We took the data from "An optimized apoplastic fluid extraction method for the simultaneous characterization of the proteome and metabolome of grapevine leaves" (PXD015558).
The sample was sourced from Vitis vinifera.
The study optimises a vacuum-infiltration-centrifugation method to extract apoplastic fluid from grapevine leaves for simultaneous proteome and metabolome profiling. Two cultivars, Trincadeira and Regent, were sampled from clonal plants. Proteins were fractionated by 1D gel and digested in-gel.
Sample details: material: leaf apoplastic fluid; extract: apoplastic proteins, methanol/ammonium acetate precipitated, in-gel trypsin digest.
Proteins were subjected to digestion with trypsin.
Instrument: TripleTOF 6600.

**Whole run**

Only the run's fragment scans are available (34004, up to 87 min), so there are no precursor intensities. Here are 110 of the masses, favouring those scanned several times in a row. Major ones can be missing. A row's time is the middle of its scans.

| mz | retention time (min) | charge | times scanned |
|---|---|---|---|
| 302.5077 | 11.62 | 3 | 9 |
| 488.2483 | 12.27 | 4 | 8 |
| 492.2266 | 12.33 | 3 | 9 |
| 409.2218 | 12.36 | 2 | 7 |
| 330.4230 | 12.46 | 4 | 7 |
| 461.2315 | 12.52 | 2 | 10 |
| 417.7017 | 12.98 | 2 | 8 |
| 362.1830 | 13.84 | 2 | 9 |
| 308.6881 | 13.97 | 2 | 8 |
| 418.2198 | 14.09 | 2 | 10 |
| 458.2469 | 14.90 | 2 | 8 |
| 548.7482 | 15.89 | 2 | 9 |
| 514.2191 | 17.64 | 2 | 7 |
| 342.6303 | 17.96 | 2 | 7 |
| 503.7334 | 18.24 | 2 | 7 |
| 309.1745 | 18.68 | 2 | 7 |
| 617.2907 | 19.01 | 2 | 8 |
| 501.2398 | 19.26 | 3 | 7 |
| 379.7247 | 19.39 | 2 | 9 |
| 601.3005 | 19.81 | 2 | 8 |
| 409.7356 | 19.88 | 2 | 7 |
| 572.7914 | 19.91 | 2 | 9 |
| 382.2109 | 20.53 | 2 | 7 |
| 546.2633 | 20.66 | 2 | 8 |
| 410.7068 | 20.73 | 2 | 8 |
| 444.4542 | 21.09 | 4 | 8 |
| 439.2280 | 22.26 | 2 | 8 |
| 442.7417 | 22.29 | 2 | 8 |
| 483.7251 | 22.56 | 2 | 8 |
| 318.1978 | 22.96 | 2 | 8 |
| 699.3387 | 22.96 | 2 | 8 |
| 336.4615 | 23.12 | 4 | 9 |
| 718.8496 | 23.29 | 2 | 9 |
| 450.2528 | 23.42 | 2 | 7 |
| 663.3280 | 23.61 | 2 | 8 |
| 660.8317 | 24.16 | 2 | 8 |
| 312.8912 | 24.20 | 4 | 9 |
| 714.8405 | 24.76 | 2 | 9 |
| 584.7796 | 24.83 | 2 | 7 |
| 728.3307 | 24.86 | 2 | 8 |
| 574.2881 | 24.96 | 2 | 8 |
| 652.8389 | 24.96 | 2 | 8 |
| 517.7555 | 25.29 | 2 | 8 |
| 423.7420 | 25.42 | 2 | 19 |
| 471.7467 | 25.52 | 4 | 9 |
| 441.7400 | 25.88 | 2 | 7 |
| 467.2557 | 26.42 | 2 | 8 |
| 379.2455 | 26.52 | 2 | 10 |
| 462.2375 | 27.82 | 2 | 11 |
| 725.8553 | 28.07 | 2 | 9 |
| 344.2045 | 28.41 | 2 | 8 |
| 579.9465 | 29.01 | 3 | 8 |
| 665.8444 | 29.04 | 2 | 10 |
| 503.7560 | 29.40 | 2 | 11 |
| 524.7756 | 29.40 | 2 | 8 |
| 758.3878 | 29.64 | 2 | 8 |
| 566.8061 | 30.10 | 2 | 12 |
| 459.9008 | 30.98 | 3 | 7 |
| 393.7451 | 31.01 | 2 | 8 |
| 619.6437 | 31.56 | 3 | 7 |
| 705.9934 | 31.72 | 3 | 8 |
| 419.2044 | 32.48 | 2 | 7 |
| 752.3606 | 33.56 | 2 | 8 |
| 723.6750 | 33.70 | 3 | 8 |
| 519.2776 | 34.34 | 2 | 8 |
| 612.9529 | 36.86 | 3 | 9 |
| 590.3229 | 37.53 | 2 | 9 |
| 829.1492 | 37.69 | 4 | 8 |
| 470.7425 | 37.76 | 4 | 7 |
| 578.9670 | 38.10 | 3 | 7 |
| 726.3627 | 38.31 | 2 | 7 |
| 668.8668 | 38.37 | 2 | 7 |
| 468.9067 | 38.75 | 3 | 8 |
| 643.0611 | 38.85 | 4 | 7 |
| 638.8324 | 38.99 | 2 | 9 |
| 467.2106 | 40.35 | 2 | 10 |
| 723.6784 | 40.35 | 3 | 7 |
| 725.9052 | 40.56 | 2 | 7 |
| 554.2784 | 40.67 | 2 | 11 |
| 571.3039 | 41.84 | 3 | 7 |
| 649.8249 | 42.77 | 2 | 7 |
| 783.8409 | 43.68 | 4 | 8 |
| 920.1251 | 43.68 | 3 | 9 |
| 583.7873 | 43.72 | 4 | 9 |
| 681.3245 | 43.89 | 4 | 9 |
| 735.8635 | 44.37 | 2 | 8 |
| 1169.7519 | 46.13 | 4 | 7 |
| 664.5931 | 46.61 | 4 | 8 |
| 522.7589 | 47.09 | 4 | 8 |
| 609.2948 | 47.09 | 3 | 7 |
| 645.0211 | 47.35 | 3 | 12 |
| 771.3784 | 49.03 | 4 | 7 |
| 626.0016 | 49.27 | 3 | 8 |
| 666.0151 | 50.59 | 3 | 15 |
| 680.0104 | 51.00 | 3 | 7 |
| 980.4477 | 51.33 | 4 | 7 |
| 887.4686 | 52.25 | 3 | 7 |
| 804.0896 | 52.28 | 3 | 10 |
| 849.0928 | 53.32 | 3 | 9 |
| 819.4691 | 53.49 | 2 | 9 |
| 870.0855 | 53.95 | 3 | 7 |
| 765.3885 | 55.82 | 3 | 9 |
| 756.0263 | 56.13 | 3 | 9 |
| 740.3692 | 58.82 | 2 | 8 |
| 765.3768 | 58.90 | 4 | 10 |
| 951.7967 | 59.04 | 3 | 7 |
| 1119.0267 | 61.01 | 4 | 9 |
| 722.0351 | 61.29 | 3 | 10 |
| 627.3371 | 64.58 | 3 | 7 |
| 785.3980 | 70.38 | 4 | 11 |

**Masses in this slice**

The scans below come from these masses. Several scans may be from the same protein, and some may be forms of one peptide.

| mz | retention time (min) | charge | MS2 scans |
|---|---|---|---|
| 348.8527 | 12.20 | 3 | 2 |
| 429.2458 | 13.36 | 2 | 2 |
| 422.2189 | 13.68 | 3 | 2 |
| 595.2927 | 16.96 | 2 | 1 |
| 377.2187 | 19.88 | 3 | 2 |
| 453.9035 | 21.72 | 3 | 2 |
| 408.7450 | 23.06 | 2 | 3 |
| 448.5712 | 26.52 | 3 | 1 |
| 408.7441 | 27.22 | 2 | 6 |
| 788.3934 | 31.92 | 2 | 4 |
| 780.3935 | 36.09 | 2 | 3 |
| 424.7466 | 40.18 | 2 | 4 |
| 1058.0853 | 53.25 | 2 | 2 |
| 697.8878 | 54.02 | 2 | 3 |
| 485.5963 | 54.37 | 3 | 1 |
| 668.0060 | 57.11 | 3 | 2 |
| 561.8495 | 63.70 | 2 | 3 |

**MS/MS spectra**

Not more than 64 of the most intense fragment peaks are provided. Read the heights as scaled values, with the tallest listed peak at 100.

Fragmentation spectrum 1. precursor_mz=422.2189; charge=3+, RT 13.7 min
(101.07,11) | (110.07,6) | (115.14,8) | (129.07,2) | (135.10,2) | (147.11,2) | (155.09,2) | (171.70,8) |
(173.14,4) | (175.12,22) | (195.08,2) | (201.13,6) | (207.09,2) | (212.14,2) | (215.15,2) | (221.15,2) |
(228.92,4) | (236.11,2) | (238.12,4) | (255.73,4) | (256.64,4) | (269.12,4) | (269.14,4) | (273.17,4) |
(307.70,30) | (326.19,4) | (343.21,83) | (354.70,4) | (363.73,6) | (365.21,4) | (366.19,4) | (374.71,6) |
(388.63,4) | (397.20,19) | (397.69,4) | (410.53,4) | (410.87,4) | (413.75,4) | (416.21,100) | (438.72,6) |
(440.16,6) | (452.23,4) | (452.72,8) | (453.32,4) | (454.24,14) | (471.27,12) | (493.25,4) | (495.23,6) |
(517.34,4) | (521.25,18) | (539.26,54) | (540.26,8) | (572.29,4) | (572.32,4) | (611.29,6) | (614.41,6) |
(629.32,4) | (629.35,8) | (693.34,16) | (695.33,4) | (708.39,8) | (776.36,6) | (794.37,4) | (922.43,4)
Sequence: GGSHTVPGTQPAR
P(correct): 99%
Alternatives: none
Explained peaks:
ion	m/z
imm. Q	101.07
imm. H	110.07
y_1+	175.12
internal TV	201.13
y_3-NH3+	326.19
y_3+	343.21
y_7-H2O++	354.70
b_9++	397.69
prec-H2O+++	416.21
b_10-H2O++	452.72
y_4-NH3+	454.24
y_4+	471.27
b_6-H2O+	521.25
b_6+	539.26
b_6+ 13C	540.26
y_5+	572.32
y_6+	629.32
b_8+	693.34
y_7-H2O+	708.39
b_9-H2O+	776.36
b_9+	794.37
b_10+	922.43

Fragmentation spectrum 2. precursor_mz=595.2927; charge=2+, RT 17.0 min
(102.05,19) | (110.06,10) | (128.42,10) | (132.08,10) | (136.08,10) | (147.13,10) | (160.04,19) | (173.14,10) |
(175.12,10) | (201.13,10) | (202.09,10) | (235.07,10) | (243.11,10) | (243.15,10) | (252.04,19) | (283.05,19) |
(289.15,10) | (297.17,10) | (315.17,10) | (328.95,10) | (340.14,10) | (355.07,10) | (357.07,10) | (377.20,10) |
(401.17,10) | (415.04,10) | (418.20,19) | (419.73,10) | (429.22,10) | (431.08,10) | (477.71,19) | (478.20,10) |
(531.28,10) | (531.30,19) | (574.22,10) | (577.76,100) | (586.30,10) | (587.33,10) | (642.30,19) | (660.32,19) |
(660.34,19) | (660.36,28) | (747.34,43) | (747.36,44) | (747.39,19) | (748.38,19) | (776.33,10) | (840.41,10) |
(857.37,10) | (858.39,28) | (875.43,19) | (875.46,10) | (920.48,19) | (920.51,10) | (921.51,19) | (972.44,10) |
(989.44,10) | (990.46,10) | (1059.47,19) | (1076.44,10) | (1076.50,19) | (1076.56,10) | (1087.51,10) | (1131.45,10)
Sequence: LSNQSEIENR
P(correct): 99%
Alternatives: none
Explained peaks:
ion	m/z
y_1+	175.12
b_2+	201.13
y_2+	289.15
b_3+	315.17
y_3-NH3+	401.17
y_3+	418.20
y_7-H2O++	429.22
y_4+	531.28
prec-H2O++	586.30
y_5-H2O+	642.30
y_5+	660.34
y_6+	747.36
y_6+ 13C	748.38
y_7-NH3+	858.39
y_7+	875.43
y_8-NH3+	972.44
y_8+	989.44
y_8+ 13C	990.46
y_9-NH3+	1059.47
y_9+	1076.50

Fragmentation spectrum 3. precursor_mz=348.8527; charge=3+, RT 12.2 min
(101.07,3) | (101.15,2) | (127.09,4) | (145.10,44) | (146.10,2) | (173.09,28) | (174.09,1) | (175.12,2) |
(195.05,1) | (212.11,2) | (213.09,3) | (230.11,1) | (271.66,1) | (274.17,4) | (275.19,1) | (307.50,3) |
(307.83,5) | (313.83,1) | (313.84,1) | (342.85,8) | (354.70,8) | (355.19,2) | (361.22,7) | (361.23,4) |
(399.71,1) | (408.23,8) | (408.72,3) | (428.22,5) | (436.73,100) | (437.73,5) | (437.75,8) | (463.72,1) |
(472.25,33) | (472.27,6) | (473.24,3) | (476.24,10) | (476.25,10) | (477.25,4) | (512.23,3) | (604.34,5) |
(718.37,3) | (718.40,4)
Sequence: TAGPNKDSVR
P(correct): 99%
Alternatives: none
Explained peaks:
ion	m/z
a_2+	145.10
a_2+ 13C	146.10
b_2+	173.09
b_2+ 13C	174.09
y_1+	175.12
b_3-H2O+	212.11
b_3+	230.11
prec-H2O+++	342.85
y_3+	361.22
y_7-NH3++	399.71
y_7++	408.23
y_7++ 13C	408.72
y_8-NH3++	428.22
y_8++	436.73
y_9-NH3++	463.72
y_9++	472.25
y_4+	476.25
y_4+ 13C	477.25
y_5+	604.34
y_6+	718.37

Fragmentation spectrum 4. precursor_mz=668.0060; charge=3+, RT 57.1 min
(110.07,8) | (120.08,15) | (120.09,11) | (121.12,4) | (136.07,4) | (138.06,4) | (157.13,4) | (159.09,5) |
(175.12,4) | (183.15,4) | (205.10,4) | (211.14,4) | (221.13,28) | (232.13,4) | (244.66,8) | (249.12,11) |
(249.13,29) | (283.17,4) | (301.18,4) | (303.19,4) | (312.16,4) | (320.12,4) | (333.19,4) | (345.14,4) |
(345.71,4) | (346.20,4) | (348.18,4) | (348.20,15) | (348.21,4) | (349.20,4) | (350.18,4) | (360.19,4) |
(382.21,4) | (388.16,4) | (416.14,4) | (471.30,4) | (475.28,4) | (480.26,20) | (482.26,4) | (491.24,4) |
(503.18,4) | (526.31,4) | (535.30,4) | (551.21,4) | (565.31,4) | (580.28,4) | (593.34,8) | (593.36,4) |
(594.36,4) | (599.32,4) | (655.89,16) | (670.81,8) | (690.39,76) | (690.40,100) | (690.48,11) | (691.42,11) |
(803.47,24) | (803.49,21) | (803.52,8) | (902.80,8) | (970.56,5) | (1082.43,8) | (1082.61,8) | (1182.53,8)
Sequence: TFVYSGDQDSVIPLFGTR
P(correct): 90%
Alternatives: none
Explained peaks:
ion	m/z
imm. F	120.08
imm. Y	136.07
y_1+	175.12
a_2+	221.13
b_2+	249.12
y_3+	333.19
y_6++	345.71
b_3+	348.20
b_3+ 13C	349.20
internal GDQD	416.14
internal IPLF	471.30
y_4+	480.26
b_5-H2O+	580.28
y_5+	593.34
y_6+	690.39
y_7+	803.47
b_10-H2O+	1082.43
b_11-NH3+	1182.53

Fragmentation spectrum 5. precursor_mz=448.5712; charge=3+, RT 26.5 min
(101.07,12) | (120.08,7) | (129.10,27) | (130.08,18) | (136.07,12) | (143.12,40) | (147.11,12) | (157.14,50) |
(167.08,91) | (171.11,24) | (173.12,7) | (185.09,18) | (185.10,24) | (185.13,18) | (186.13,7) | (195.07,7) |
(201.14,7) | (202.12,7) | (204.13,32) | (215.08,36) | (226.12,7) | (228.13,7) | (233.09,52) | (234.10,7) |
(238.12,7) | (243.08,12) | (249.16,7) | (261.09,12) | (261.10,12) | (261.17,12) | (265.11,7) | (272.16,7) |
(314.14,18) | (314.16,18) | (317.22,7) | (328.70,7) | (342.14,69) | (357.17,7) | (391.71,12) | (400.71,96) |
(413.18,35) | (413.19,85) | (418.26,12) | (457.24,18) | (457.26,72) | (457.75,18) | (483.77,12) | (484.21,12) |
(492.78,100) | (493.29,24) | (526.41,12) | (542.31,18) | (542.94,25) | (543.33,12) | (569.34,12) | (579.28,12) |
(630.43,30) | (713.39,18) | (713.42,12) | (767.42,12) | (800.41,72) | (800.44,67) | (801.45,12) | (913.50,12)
Sequence: EMVALSGTHTIGK
P(correct): 99%
Alternatives: none
Explained peaks:
ion	m/z
y_1-H2O+	129.10
y_1-NH3+	130.08
internal VA-CO	143.12
y_1+	147.11
internal VA	171.11
internal AL	185.13
y_2+	204.13
a_2+	233.09
a_2+ 13C	234.10
b_2-H2O+	243.08
b_2+	261.09
y_3+	317.22
y_6++	328.70
b_3-H2O+	342.14
y_8-H2O++	391.71
y_8++	400.71
b_4-H2O+	413.19
y_4+	418.26
y_9++	457.26
y_10-H2O++	483.77
y_10++	492.78
y_10++ 13C	493.29
y_11++	542.31
y_7+	713.39
y_8+	800.41
y_9+	913.50

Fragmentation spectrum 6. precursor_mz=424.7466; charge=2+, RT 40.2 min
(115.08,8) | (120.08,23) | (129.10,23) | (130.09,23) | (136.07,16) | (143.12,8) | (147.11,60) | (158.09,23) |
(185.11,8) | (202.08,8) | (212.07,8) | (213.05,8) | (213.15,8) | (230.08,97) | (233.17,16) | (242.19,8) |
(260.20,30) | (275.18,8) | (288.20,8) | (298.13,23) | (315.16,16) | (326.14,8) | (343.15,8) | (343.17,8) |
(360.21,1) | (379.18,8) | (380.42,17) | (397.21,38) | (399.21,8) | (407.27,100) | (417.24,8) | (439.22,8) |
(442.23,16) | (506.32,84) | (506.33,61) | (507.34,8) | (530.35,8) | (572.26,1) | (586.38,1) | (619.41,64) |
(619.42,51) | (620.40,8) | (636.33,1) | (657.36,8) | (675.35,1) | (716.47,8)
Sequence: DNLVFLK
P(correct): 99%
Alternatives: none
Explained peaks:
ion	m/z
imm. F	120.08
y_1-H2O+	129.10
y_1-NH3+	130.09
y_1+	147.11
a_2+	202.08
b_2-H2O+	212.07
b_2-NH3+	213.05
b_2+	230.08
y_2-H2O+	242.19
y_2+	260.20
a_3+	315.16
b_3-NH3+	326.14
b_3+	343.17
y_3+	407.27
b_4+	442.23
y_4+	506.33
y_4+ 13C	507.34
b_5-NH3+	572.26
y_5+	619.42

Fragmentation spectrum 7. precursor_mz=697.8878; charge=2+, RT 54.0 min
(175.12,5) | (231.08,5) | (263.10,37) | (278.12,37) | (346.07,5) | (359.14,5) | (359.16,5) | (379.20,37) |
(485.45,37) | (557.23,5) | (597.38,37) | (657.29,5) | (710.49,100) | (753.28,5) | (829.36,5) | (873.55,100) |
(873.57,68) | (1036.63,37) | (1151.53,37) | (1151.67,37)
Sequence: SGVDYYILPVIR
P(correct): 99%
Alternatives: none
Explained peaks:
ion	m/z
y_1+	175.12
b_4+	359.16
y_5+	597.38
y_6+	710.49
y_7+	873.55
y_8+	1036.63
y_9+	1151.67

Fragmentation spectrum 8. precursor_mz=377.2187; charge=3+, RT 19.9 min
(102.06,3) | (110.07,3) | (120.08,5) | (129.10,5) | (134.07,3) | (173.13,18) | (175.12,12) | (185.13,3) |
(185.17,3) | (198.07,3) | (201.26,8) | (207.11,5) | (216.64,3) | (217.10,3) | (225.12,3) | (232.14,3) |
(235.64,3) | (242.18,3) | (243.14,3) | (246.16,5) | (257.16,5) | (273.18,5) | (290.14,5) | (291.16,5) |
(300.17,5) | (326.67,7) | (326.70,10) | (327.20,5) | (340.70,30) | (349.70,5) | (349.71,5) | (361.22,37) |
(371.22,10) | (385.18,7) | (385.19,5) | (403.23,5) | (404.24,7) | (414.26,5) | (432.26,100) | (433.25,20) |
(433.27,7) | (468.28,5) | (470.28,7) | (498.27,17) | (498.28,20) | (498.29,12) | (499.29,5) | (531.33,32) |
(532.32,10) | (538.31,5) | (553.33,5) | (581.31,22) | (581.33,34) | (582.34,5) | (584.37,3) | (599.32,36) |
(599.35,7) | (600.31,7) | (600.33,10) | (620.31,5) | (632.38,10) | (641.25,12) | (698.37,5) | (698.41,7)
Sequence: GRGGGLTVASVR
P(correct): 99%
Alternatives: none
Explained peaks:
ion	m/z
y_1+	175.12
y_4++	216.64
y_2-NH3+	257.16
b_7-H2O++	291.16
b_7++	300.17
b_8-H2O++	340.70
b_8++	349.70
y_3+	361.22
prec-H2O+++	371.22
b_5+	385.19
y_4-H2O+	414.26
y_4+	432.26
y_4+ 13C	433.25
y_4+ 13C	433.27
a_6+	470.28
b_6+	498.28
b_6+ 13C	499.29
y_5+	531.33
b_7-H2O+	581.31
b_7+	599.32
b_7+ 13C	600.33
y_6+	632.38
b_8+	698.41

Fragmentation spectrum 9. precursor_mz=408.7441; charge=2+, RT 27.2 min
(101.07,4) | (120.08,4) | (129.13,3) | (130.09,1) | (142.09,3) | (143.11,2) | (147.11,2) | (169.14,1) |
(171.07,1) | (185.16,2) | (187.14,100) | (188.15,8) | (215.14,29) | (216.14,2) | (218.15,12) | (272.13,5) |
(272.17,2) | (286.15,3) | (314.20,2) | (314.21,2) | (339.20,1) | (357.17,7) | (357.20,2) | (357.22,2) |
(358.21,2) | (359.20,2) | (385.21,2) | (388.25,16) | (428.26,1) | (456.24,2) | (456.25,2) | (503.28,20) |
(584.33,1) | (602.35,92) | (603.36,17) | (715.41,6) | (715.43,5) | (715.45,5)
Sequence: TLVDGLAK
P(correct): 99%
Alternatives: none
Explained peaks:
ion	m/z
y_1-NH3+	130.09
y_1+	147.11
a_2+	187.14
a_2+ 13C	188.15
b_2+	215.14
y_2+	218.15
internal VDG	272.13
b_3+	314.20
internal DGLA	357.17
y_7++	358.21
internal LVDG	385.21
y_4+	388.25
y_5+	503.28
y_6-H2O+	584.33
y_6+	602.35
y_6+ 13C	603.36
y_7+	715.43

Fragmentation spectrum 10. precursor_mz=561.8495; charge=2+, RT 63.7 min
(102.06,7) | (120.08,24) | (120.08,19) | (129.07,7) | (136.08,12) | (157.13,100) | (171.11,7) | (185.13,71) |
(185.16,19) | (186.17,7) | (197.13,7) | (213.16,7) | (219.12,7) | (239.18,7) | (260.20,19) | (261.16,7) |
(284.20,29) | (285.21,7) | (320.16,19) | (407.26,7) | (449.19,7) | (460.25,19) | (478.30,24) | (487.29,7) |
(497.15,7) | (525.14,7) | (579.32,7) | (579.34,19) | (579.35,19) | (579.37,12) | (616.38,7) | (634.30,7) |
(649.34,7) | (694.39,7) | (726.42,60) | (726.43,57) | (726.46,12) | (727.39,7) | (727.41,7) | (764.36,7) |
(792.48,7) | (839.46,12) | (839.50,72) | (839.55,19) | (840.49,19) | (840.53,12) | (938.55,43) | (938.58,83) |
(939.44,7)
Sequence: ALVLFTAFLK
P(correct): 99%
Alternatives: none
Explained peaks:
ion	m/z
imm. F	120.08
a_2+	157.13
b_2+	185.13
internal LV-CO	185.16
internal LV	213.16
y_2+	260.20
internal LF	261.16
b_3+	284.20
internal FTA	320.16
y_3+	407.26
y_4+	478.30
y_5+	579.35
y_6+	726.42
y_7+	839.50
y_7+ 13C	840.49
y_8+	938.58

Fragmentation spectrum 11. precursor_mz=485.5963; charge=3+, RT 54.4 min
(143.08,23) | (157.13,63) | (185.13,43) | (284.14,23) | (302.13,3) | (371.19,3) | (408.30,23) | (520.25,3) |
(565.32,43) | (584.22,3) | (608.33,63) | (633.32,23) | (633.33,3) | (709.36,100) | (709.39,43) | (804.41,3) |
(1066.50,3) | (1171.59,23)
Sequence: AIVSDFITSLSSSK
P(correct): 90%
Alternatives: none
Explained peaks:
ion	m/z
a_2+	157.13
b_2+	185.13
internal VSD	302.13
y_6+	608.33
b_6+	633.33
y_7+	709.36
y_11+	1171.59

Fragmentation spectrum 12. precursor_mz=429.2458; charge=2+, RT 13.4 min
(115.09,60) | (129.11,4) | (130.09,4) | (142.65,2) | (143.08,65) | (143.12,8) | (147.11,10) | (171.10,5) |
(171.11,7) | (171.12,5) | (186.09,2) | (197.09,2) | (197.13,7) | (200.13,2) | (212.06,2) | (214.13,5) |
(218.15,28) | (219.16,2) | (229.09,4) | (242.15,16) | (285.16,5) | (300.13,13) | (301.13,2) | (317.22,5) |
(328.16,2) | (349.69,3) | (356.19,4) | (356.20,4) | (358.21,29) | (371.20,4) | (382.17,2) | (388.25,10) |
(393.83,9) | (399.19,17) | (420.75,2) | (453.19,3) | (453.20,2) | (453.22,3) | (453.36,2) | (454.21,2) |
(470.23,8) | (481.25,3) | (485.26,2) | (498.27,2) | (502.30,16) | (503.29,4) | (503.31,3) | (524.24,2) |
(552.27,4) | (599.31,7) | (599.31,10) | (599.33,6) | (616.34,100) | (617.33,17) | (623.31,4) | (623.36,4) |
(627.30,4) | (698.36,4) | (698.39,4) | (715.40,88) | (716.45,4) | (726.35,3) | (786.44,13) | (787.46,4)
Sequence: AAVNNAVAK
P(correct): 99%
Alternatives: none
Explained peaks:
ion	m/z
a_2+	115.09
y_1-NH3+	130.09
b_2+	143.08
internal AV-CO	143.12
y_1+	147.11
internal AV	171.11
y_2+	218.15
internal NN	229.09
b_3+	242.15
internal NNA	300.13
internal NNA 13C	301.13
y_3+	317.22
internal VNN	328.16
y_7-NH3++	349.69
b_4+	356.19
y_7++	358.21
y_4+	388.25
internal AVNN	399.19
b_5-NH3+	453.20
b_5+	470.23
y_5-NH3+	485.26
y_5+	502.30
y_5+ 13C	503.29
b_6-NH3+	524.24
y_6-NH3+	599.31
y_6+	616.34
b_7-NH3+	623.31
y_7-NH3+	698.39
y_7+	715.40
y_8+	786.44
y_8+ 13C	787.46

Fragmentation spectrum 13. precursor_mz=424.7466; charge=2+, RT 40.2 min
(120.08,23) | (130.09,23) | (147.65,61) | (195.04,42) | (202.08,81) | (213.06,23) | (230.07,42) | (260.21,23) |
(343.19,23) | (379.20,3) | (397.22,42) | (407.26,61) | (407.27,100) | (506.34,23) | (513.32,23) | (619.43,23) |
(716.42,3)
The same precursor as scan 6 and at about the same time. Shared peaks include scan 6's b_2+, y_3+, y_4+ and y_5+.
Sequence: DNLVFLK
P(correct): 98%
Alternatives: none
Explained peaks:
ion	m/z
imm. F	120.08
y_1-NH3+	130.09
a_2+	202.08
b_2-NH3+	213.06
b_2+	230.07
y_3+	407.27
y_4+	506.34
y_5+	619.43
y_6-NH3+	716.42

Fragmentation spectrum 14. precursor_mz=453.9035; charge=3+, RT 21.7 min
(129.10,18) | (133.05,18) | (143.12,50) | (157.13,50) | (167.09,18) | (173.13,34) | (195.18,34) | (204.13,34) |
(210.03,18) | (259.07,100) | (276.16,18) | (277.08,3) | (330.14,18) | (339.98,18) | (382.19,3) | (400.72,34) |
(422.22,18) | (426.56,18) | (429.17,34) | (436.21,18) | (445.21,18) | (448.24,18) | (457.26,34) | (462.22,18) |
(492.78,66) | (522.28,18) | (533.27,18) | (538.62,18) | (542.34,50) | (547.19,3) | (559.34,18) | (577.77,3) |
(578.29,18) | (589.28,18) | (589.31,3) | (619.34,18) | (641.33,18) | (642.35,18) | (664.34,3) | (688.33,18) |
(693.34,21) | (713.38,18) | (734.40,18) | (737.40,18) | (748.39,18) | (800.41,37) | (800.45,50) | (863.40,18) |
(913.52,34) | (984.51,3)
Against scan 5, the neutral mass is about 16.00 Da heavier. The peaks in common include that scan's y_2+, y_7+, y_8+, y_8++, y_9+, y_9++ and y_10++.
Sequence: EM[+15.9949]VALSGTHTIGK
P(correct): 99%
Alternatives: none
Explained peaks:
ion	m/z
y_1-H2O+	129.10
y_2+	204.13
b_2-H2O+	259.07
b_2+	277.08
y_8++	400.72
b_4-H2O+	429.17
prec-NH3+++	448.24
y_9++	457.26
y_10++	492.78
y_7+	713.38
y_8+	800.41
y_9+	913.52
y_10+	984.51

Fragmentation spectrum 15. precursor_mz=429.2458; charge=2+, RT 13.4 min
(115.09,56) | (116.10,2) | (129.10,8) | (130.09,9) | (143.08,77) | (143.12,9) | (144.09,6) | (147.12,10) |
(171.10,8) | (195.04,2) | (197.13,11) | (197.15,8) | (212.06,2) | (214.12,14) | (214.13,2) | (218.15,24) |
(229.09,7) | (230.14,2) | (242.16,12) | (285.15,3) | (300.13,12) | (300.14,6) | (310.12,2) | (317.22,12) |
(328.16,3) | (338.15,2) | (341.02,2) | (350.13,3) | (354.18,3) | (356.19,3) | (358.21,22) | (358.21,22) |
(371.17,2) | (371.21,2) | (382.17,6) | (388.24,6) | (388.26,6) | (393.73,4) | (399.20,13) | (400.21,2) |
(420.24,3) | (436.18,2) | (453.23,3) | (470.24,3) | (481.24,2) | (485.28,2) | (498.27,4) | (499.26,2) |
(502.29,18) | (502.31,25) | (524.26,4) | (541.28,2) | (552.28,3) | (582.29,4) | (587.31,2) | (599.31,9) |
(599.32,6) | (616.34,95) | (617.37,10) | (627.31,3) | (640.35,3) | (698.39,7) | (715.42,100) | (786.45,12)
Same precursor as scan 12 and at about the same time. Recurring here: scan 12's y_2+, y_3+, y_4+, y_5+, y_6+, y_7+, y_7++ and y_8+.
Sequence: AAVNNAVAK
P(correct): 99%
Alternatives: none
Explained peaks:
ion	m/z
a_2+	115.09
y_1-H2O+	129.10
y_1-NH3+	130.09
b_2+	143.08
b_2+ 13C	144.09
y_1+	147.12
internal VN	214.12
y_2+	218.15
internal NN	229.09
b_3+	242.16
internal NNA	300.13
y_3+	317.22
b_4+	356.19
y_7++	358.21
y_4+	388.26
y_8++	393.73
internal AVNN	399.20
prec-H2O++	420.24
b_5+	470.24
y_5-NH3+	485.28
y_5+	502.29
b_6-NH3+	524.26
b_6+	541.28
y_6-NH3+	599.32
y_6+	616.34
b_7+	640.35
y_7-NH3+	698.39
y_7+	715.42
y_8+	786.45

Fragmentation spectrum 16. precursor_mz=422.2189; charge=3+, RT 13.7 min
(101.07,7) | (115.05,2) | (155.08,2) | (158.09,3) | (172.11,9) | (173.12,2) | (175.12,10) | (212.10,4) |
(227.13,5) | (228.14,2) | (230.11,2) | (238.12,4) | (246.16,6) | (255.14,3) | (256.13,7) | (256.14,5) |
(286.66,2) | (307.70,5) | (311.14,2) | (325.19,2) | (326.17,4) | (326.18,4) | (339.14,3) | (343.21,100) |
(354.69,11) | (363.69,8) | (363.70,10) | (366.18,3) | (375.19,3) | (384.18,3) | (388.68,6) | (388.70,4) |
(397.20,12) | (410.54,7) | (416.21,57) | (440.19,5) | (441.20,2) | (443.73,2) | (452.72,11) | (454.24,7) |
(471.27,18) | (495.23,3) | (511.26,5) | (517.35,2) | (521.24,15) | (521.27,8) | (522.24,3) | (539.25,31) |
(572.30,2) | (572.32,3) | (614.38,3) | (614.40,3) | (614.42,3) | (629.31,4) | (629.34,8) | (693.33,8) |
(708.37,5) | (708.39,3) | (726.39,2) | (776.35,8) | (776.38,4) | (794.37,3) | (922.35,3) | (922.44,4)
The same precursor as scan 1 and at about the same time. Recurring here: that scan's b_6+, b_8+, b_9+, b_10+, y_1+, y_3+, y_4+ and y_5+.
Sequence: GGSHTVPGTQPAR
P(correct): 99%
Alternatives: none
Explained peaks:
ion	m/z
imm. Q	101.07
b_2+	115.05
internal PG	155.08
y_1-NH3+	158.09
y_3++	172.11
y_1+	175.12
internal TQ-H2O	212.10
y_2-H2O+	228.14
internal TQ	230.11
internal PGT-H2O	238.12
y_2+	246.16
internal PGT	256.13
y_5++	286.66
a_4+	311.14
y_3-H2O+	325.19
y_3-NH3+	326.18
b_4+	339.14
y_3+	343.21
y_7-H2O++	354.69
y_7++	363.70
internal PGTQ	384.18
b_9-H2O++	388.68
prec-H2O+++	416.21
b_5+	440.19
b_5+ 13C	441.20
b_10-H2O++	452.72
y_4-NH3+	454.24
y_4+	471.27
a_6+	511.26
b_6-H2O+	521.24
b_6+	539.25
y_5+	572.32
y_6+	629.34
b_8+	693.33
y_7-H2O+	708.39
y_7+	726.39
b_9-H2O+	776.38
b_9+	794.37
b_10+	922.44

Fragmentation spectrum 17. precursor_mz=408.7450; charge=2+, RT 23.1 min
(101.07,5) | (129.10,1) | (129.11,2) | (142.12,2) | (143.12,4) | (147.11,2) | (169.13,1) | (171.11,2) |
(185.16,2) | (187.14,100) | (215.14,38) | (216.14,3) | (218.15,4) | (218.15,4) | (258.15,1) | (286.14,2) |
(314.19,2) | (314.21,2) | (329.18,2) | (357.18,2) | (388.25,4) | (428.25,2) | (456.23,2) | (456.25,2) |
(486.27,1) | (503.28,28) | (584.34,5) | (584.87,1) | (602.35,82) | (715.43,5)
Same precursor as scan 9, but 4 min earlier. Recurring here: scan 9's b_2+, b_3+, y_1+, y_2+, y_4+, y_5+, y_6+ and y_7+.
Sequence: TLVDGLAK
P(correct): 99%
Alternatives: none
Explained peaks:
ion	m/z
internal GL-CO	143.12
y_1+	147.11
internal GL	171.11
a_2+	187.14
b_2+	215.14
y_2+	218.15
internal DGL	286.14
b_3+	314.21
internal DGLA	357.18
y_4+	388.25
b_5+	486.27
y_5+	503.28
y_6-H2O+	584.34
y_6+	602.35
y_7+	715.43

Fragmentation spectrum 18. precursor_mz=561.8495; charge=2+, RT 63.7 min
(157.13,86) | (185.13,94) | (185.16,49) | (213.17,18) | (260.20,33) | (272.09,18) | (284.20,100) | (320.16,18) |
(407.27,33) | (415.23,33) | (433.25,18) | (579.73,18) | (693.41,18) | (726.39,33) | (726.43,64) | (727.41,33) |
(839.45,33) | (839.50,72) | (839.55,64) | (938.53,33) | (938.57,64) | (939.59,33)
The same precursor as scan 10 and at about the same time. Recurring here: scan 10's b_2+, b_3+, y_2+, y_3+, y_6+, y_7+ and y_8+.
Sequence: ALVLFTAFLK
P(correct): 99%
Alternatives: none
Explained peaks:
ion	m/z
b_2+	185.13
y_2+	260.20
b_3+	284.20
internal FTA	320.16
y_3+	407.27
internal LFTA	433.25
y_6+	726.43
y_7+	839.50
y_8+	938.57

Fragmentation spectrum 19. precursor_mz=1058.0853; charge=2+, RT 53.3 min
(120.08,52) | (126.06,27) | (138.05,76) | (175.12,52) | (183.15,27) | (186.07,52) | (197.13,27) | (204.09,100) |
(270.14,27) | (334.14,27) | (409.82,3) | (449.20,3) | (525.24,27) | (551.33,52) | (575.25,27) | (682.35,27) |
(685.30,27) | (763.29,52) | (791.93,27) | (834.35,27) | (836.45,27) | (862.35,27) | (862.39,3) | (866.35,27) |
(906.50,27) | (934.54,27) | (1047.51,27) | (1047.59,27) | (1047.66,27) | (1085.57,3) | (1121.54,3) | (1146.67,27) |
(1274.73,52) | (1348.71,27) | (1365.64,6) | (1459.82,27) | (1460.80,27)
Sequence: unidentified

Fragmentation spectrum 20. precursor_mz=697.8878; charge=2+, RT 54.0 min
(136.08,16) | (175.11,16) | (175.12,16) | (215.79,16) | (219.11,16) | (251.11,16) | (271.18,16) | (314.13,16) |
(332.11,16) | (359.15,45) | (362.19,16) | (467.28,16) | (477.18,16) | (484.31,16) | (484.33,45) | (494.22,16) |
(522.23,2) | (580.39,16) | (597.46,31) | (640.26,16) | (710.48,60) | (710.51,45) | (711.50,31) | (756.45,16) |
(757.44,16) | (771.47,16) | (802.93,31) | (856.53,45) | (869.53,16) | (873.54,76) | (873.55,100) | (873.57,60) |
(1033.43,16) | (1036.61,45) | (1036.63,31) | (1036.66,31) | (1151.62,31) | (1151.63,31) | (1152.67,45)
Same precursor as scan 7 and at about the same time. Shared peaks include that scan's b_4+, y_6+, y_7+ and y_8+.
Sequence: SGVDYYILPVIR
P(correct): 99%
Alternatives: none
Explained peaks:
ion	m/z
y_1+	175.12
y_2-NH3+	271.18
b_4+	359.15
y_4-NH3+	467.28
y_4+	484.33
a_5+	494.22
b_5+	522.23
y_5-NH3+	580.39
y_6+	710.48
y_7-NH3+	856.53
y_7+	873.55
y_8+	1036.61
y_9+	1151.63

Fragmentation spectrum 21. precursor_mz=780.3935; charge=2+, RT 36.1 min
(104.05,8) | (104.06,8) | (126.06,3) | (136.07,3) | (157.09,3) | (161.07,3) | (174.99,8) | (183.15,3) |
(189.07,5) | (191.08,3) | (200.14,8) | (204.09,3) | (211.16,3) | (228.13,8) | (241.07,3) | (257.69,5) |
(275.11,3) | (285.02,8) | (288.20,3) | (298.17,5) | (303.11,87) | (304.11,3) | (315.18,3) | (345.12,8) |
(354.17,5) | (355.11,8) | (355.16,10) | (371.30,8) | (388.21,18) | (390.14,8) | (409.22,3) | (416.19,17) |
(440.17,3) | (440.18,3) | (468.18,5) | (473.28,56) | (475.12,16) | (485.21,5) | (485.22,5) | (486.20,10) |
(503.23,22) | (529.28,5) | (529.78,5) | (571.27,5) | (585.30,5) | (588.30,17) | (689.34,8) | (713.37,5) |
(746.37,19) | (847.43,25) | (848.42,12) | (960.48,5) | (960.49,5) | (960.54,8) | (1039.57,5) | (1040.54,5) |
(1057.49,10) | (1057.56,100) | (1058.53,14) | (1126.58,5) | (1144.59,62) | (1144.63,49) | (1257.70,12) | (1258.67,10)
Sequence: MGNLSPLTGTNGEIR
P(correct): 99%
Alternatives: none
Explained peaks:
ion	m/z
imm. M	104.05
a_2+	161.07
b_2+	189.07
internal NL-CO	200.14
internal NL	228.13
a_3+	275.11
y_2+	288.20
internal LSP	298.17
b_3+	303.11
b_4+	416.19
b_5-H2O+	485.22
b_5-NH3+	486.20
b_5+	503.23
y_10++	529.28
y_10++ 13C	529.78
y_5-NH3+	571.27
y_5+	588.30
y_6+	689.34
b_7+	713.37
y_7+	746.37
y_8+	847.43
y_8+ 13C	848.42
y_9+	960.49
y_10-H2O+	1039.57
y_10-NH3+	1040.54
y_10+	1057.56
y_11-H2O+	1126.58
y_11+	1144.59
y_12+	1257.70

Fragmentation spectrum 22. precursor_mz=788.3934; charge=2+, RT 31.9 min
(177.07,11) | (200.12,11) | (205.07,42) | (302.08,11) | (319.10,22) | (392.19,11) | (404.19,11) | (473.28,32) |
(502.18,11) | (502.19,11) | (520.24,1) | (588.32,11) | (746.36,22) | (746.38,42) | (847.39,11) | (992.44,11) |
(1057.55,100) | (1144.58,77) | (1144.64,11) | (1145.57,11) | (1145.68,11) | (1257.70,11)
Relative to scan 21, the neutral mass is about 16.00 Da heavier. Shared peaks include that scan's y_5+, y_7+, y_10+, y_11+ and y_12+. Shifted by that mass: that scan's b_2+ to 205.07.
Sequence: M[+15.9949]GNLSPLTGTNGEIR
P(correct): 90%
Alternatives: none
Explained peaks:
ion	m/z
a_2+	177.07
b_2+	205.07
b_3-NH3+	302.08
b_3+	319.10
b_5-NH3+	502.19
y_5+	588.32
y_7+	746.38
y_10+	1057.55
y_11+	1144.58
y_11+ 13C	1145.57
y_12+	1257.70

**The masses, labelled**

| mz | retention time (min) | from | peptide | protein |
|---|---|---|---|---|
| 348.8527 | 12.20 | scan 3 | TAGPNKDSVR | Peroxidase (F6H0Z1) |
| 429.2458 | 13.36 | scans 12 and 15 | AAVNNAVAK | Peroxidase (F6H0Z1) |
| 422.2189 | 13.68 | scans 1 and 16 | GGSHTVPGTQPAR | Carboxypeptidase (A0A438J7P1) |
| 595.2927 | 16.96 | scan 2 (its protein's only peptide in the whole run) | LSNQSEIENR | LINE-1 reverse transcriptase-like (A0A438E5Q1) (rests on one peptide) |
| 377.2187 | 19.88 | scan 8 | GRGGGLTVASVR | Kunitz trypsin inhibitor 2 (A0ABY9DN69) |
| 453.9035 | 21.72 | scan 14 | EM[+15.9949]VALSGTHTIGK | Peroxidase (F6H0Z1) |
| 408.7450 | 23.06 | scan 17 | TLVDGLAK | Carboxypeptidase (A0A438J7P1) |
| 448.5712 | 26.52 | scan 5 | EMVALSGTHTIGK | Peroxidase (F6H0Z1) |
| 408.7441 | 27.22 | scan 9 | TLVDGLAK | Carboxypeptidase (A0A438J7P1) |
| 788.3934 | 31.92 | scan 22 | M[+15.9949]GNLSPLTGTNGEIR | Peroxidase (F6H0Z1) |
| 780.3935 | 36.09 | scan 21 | MGNLSPLTGTNGEIR | Peroxidase (F6H0Z1) |
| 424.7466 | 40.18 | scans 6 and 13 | DNLVFLK | Carboxypeptidase (A0A438J7P1) |
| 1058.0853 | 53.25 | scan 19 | unassigned | - |
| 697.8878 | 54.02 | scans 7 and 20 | SGVDYYILPVIR | Kunitz trypsin inhibitor 2 (A0ABY9DN69) |
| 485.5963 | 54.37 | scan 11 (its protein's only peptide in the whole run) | AIVSDFITSLSSSK | Protein EXORDIUM (A0ABY9DR43) (rests on one peptide) |
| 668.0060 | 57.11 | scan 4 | TFVYSGDQDSVIPLFGTR | Carboxypeptidase (A0A438J7P1) |
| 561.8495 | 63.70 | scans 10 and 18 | ALVLFTAFLK | Carboxypeptidase (A0A438J7P1) |

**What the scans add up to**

- Scans 1, 4, 6, 9, 10, 13, 16, 17 and 18: 5 peptides of Carboxypeptidase (SCPL46_5, A0A438J7P1). These scans cover residues 147-153, 356-381 and 418-440 of its 447 residues.
- Scans 3, 5, 12, 14, 15, 21 and 22: 4 peptides of Peroxidase (VIT_18s0001g06850, F6H0Z1). These scans cover residues 42-50, 88-97, 183-195 and 294-308 of its 317 residues.
- Scans 7, 8 and 20: 2 peptides of Kunitz trypsin inhibitor 2 (VitviT2T_026684, A0ABY9DN69). These scans cover residues 42-65 of its 205 residues.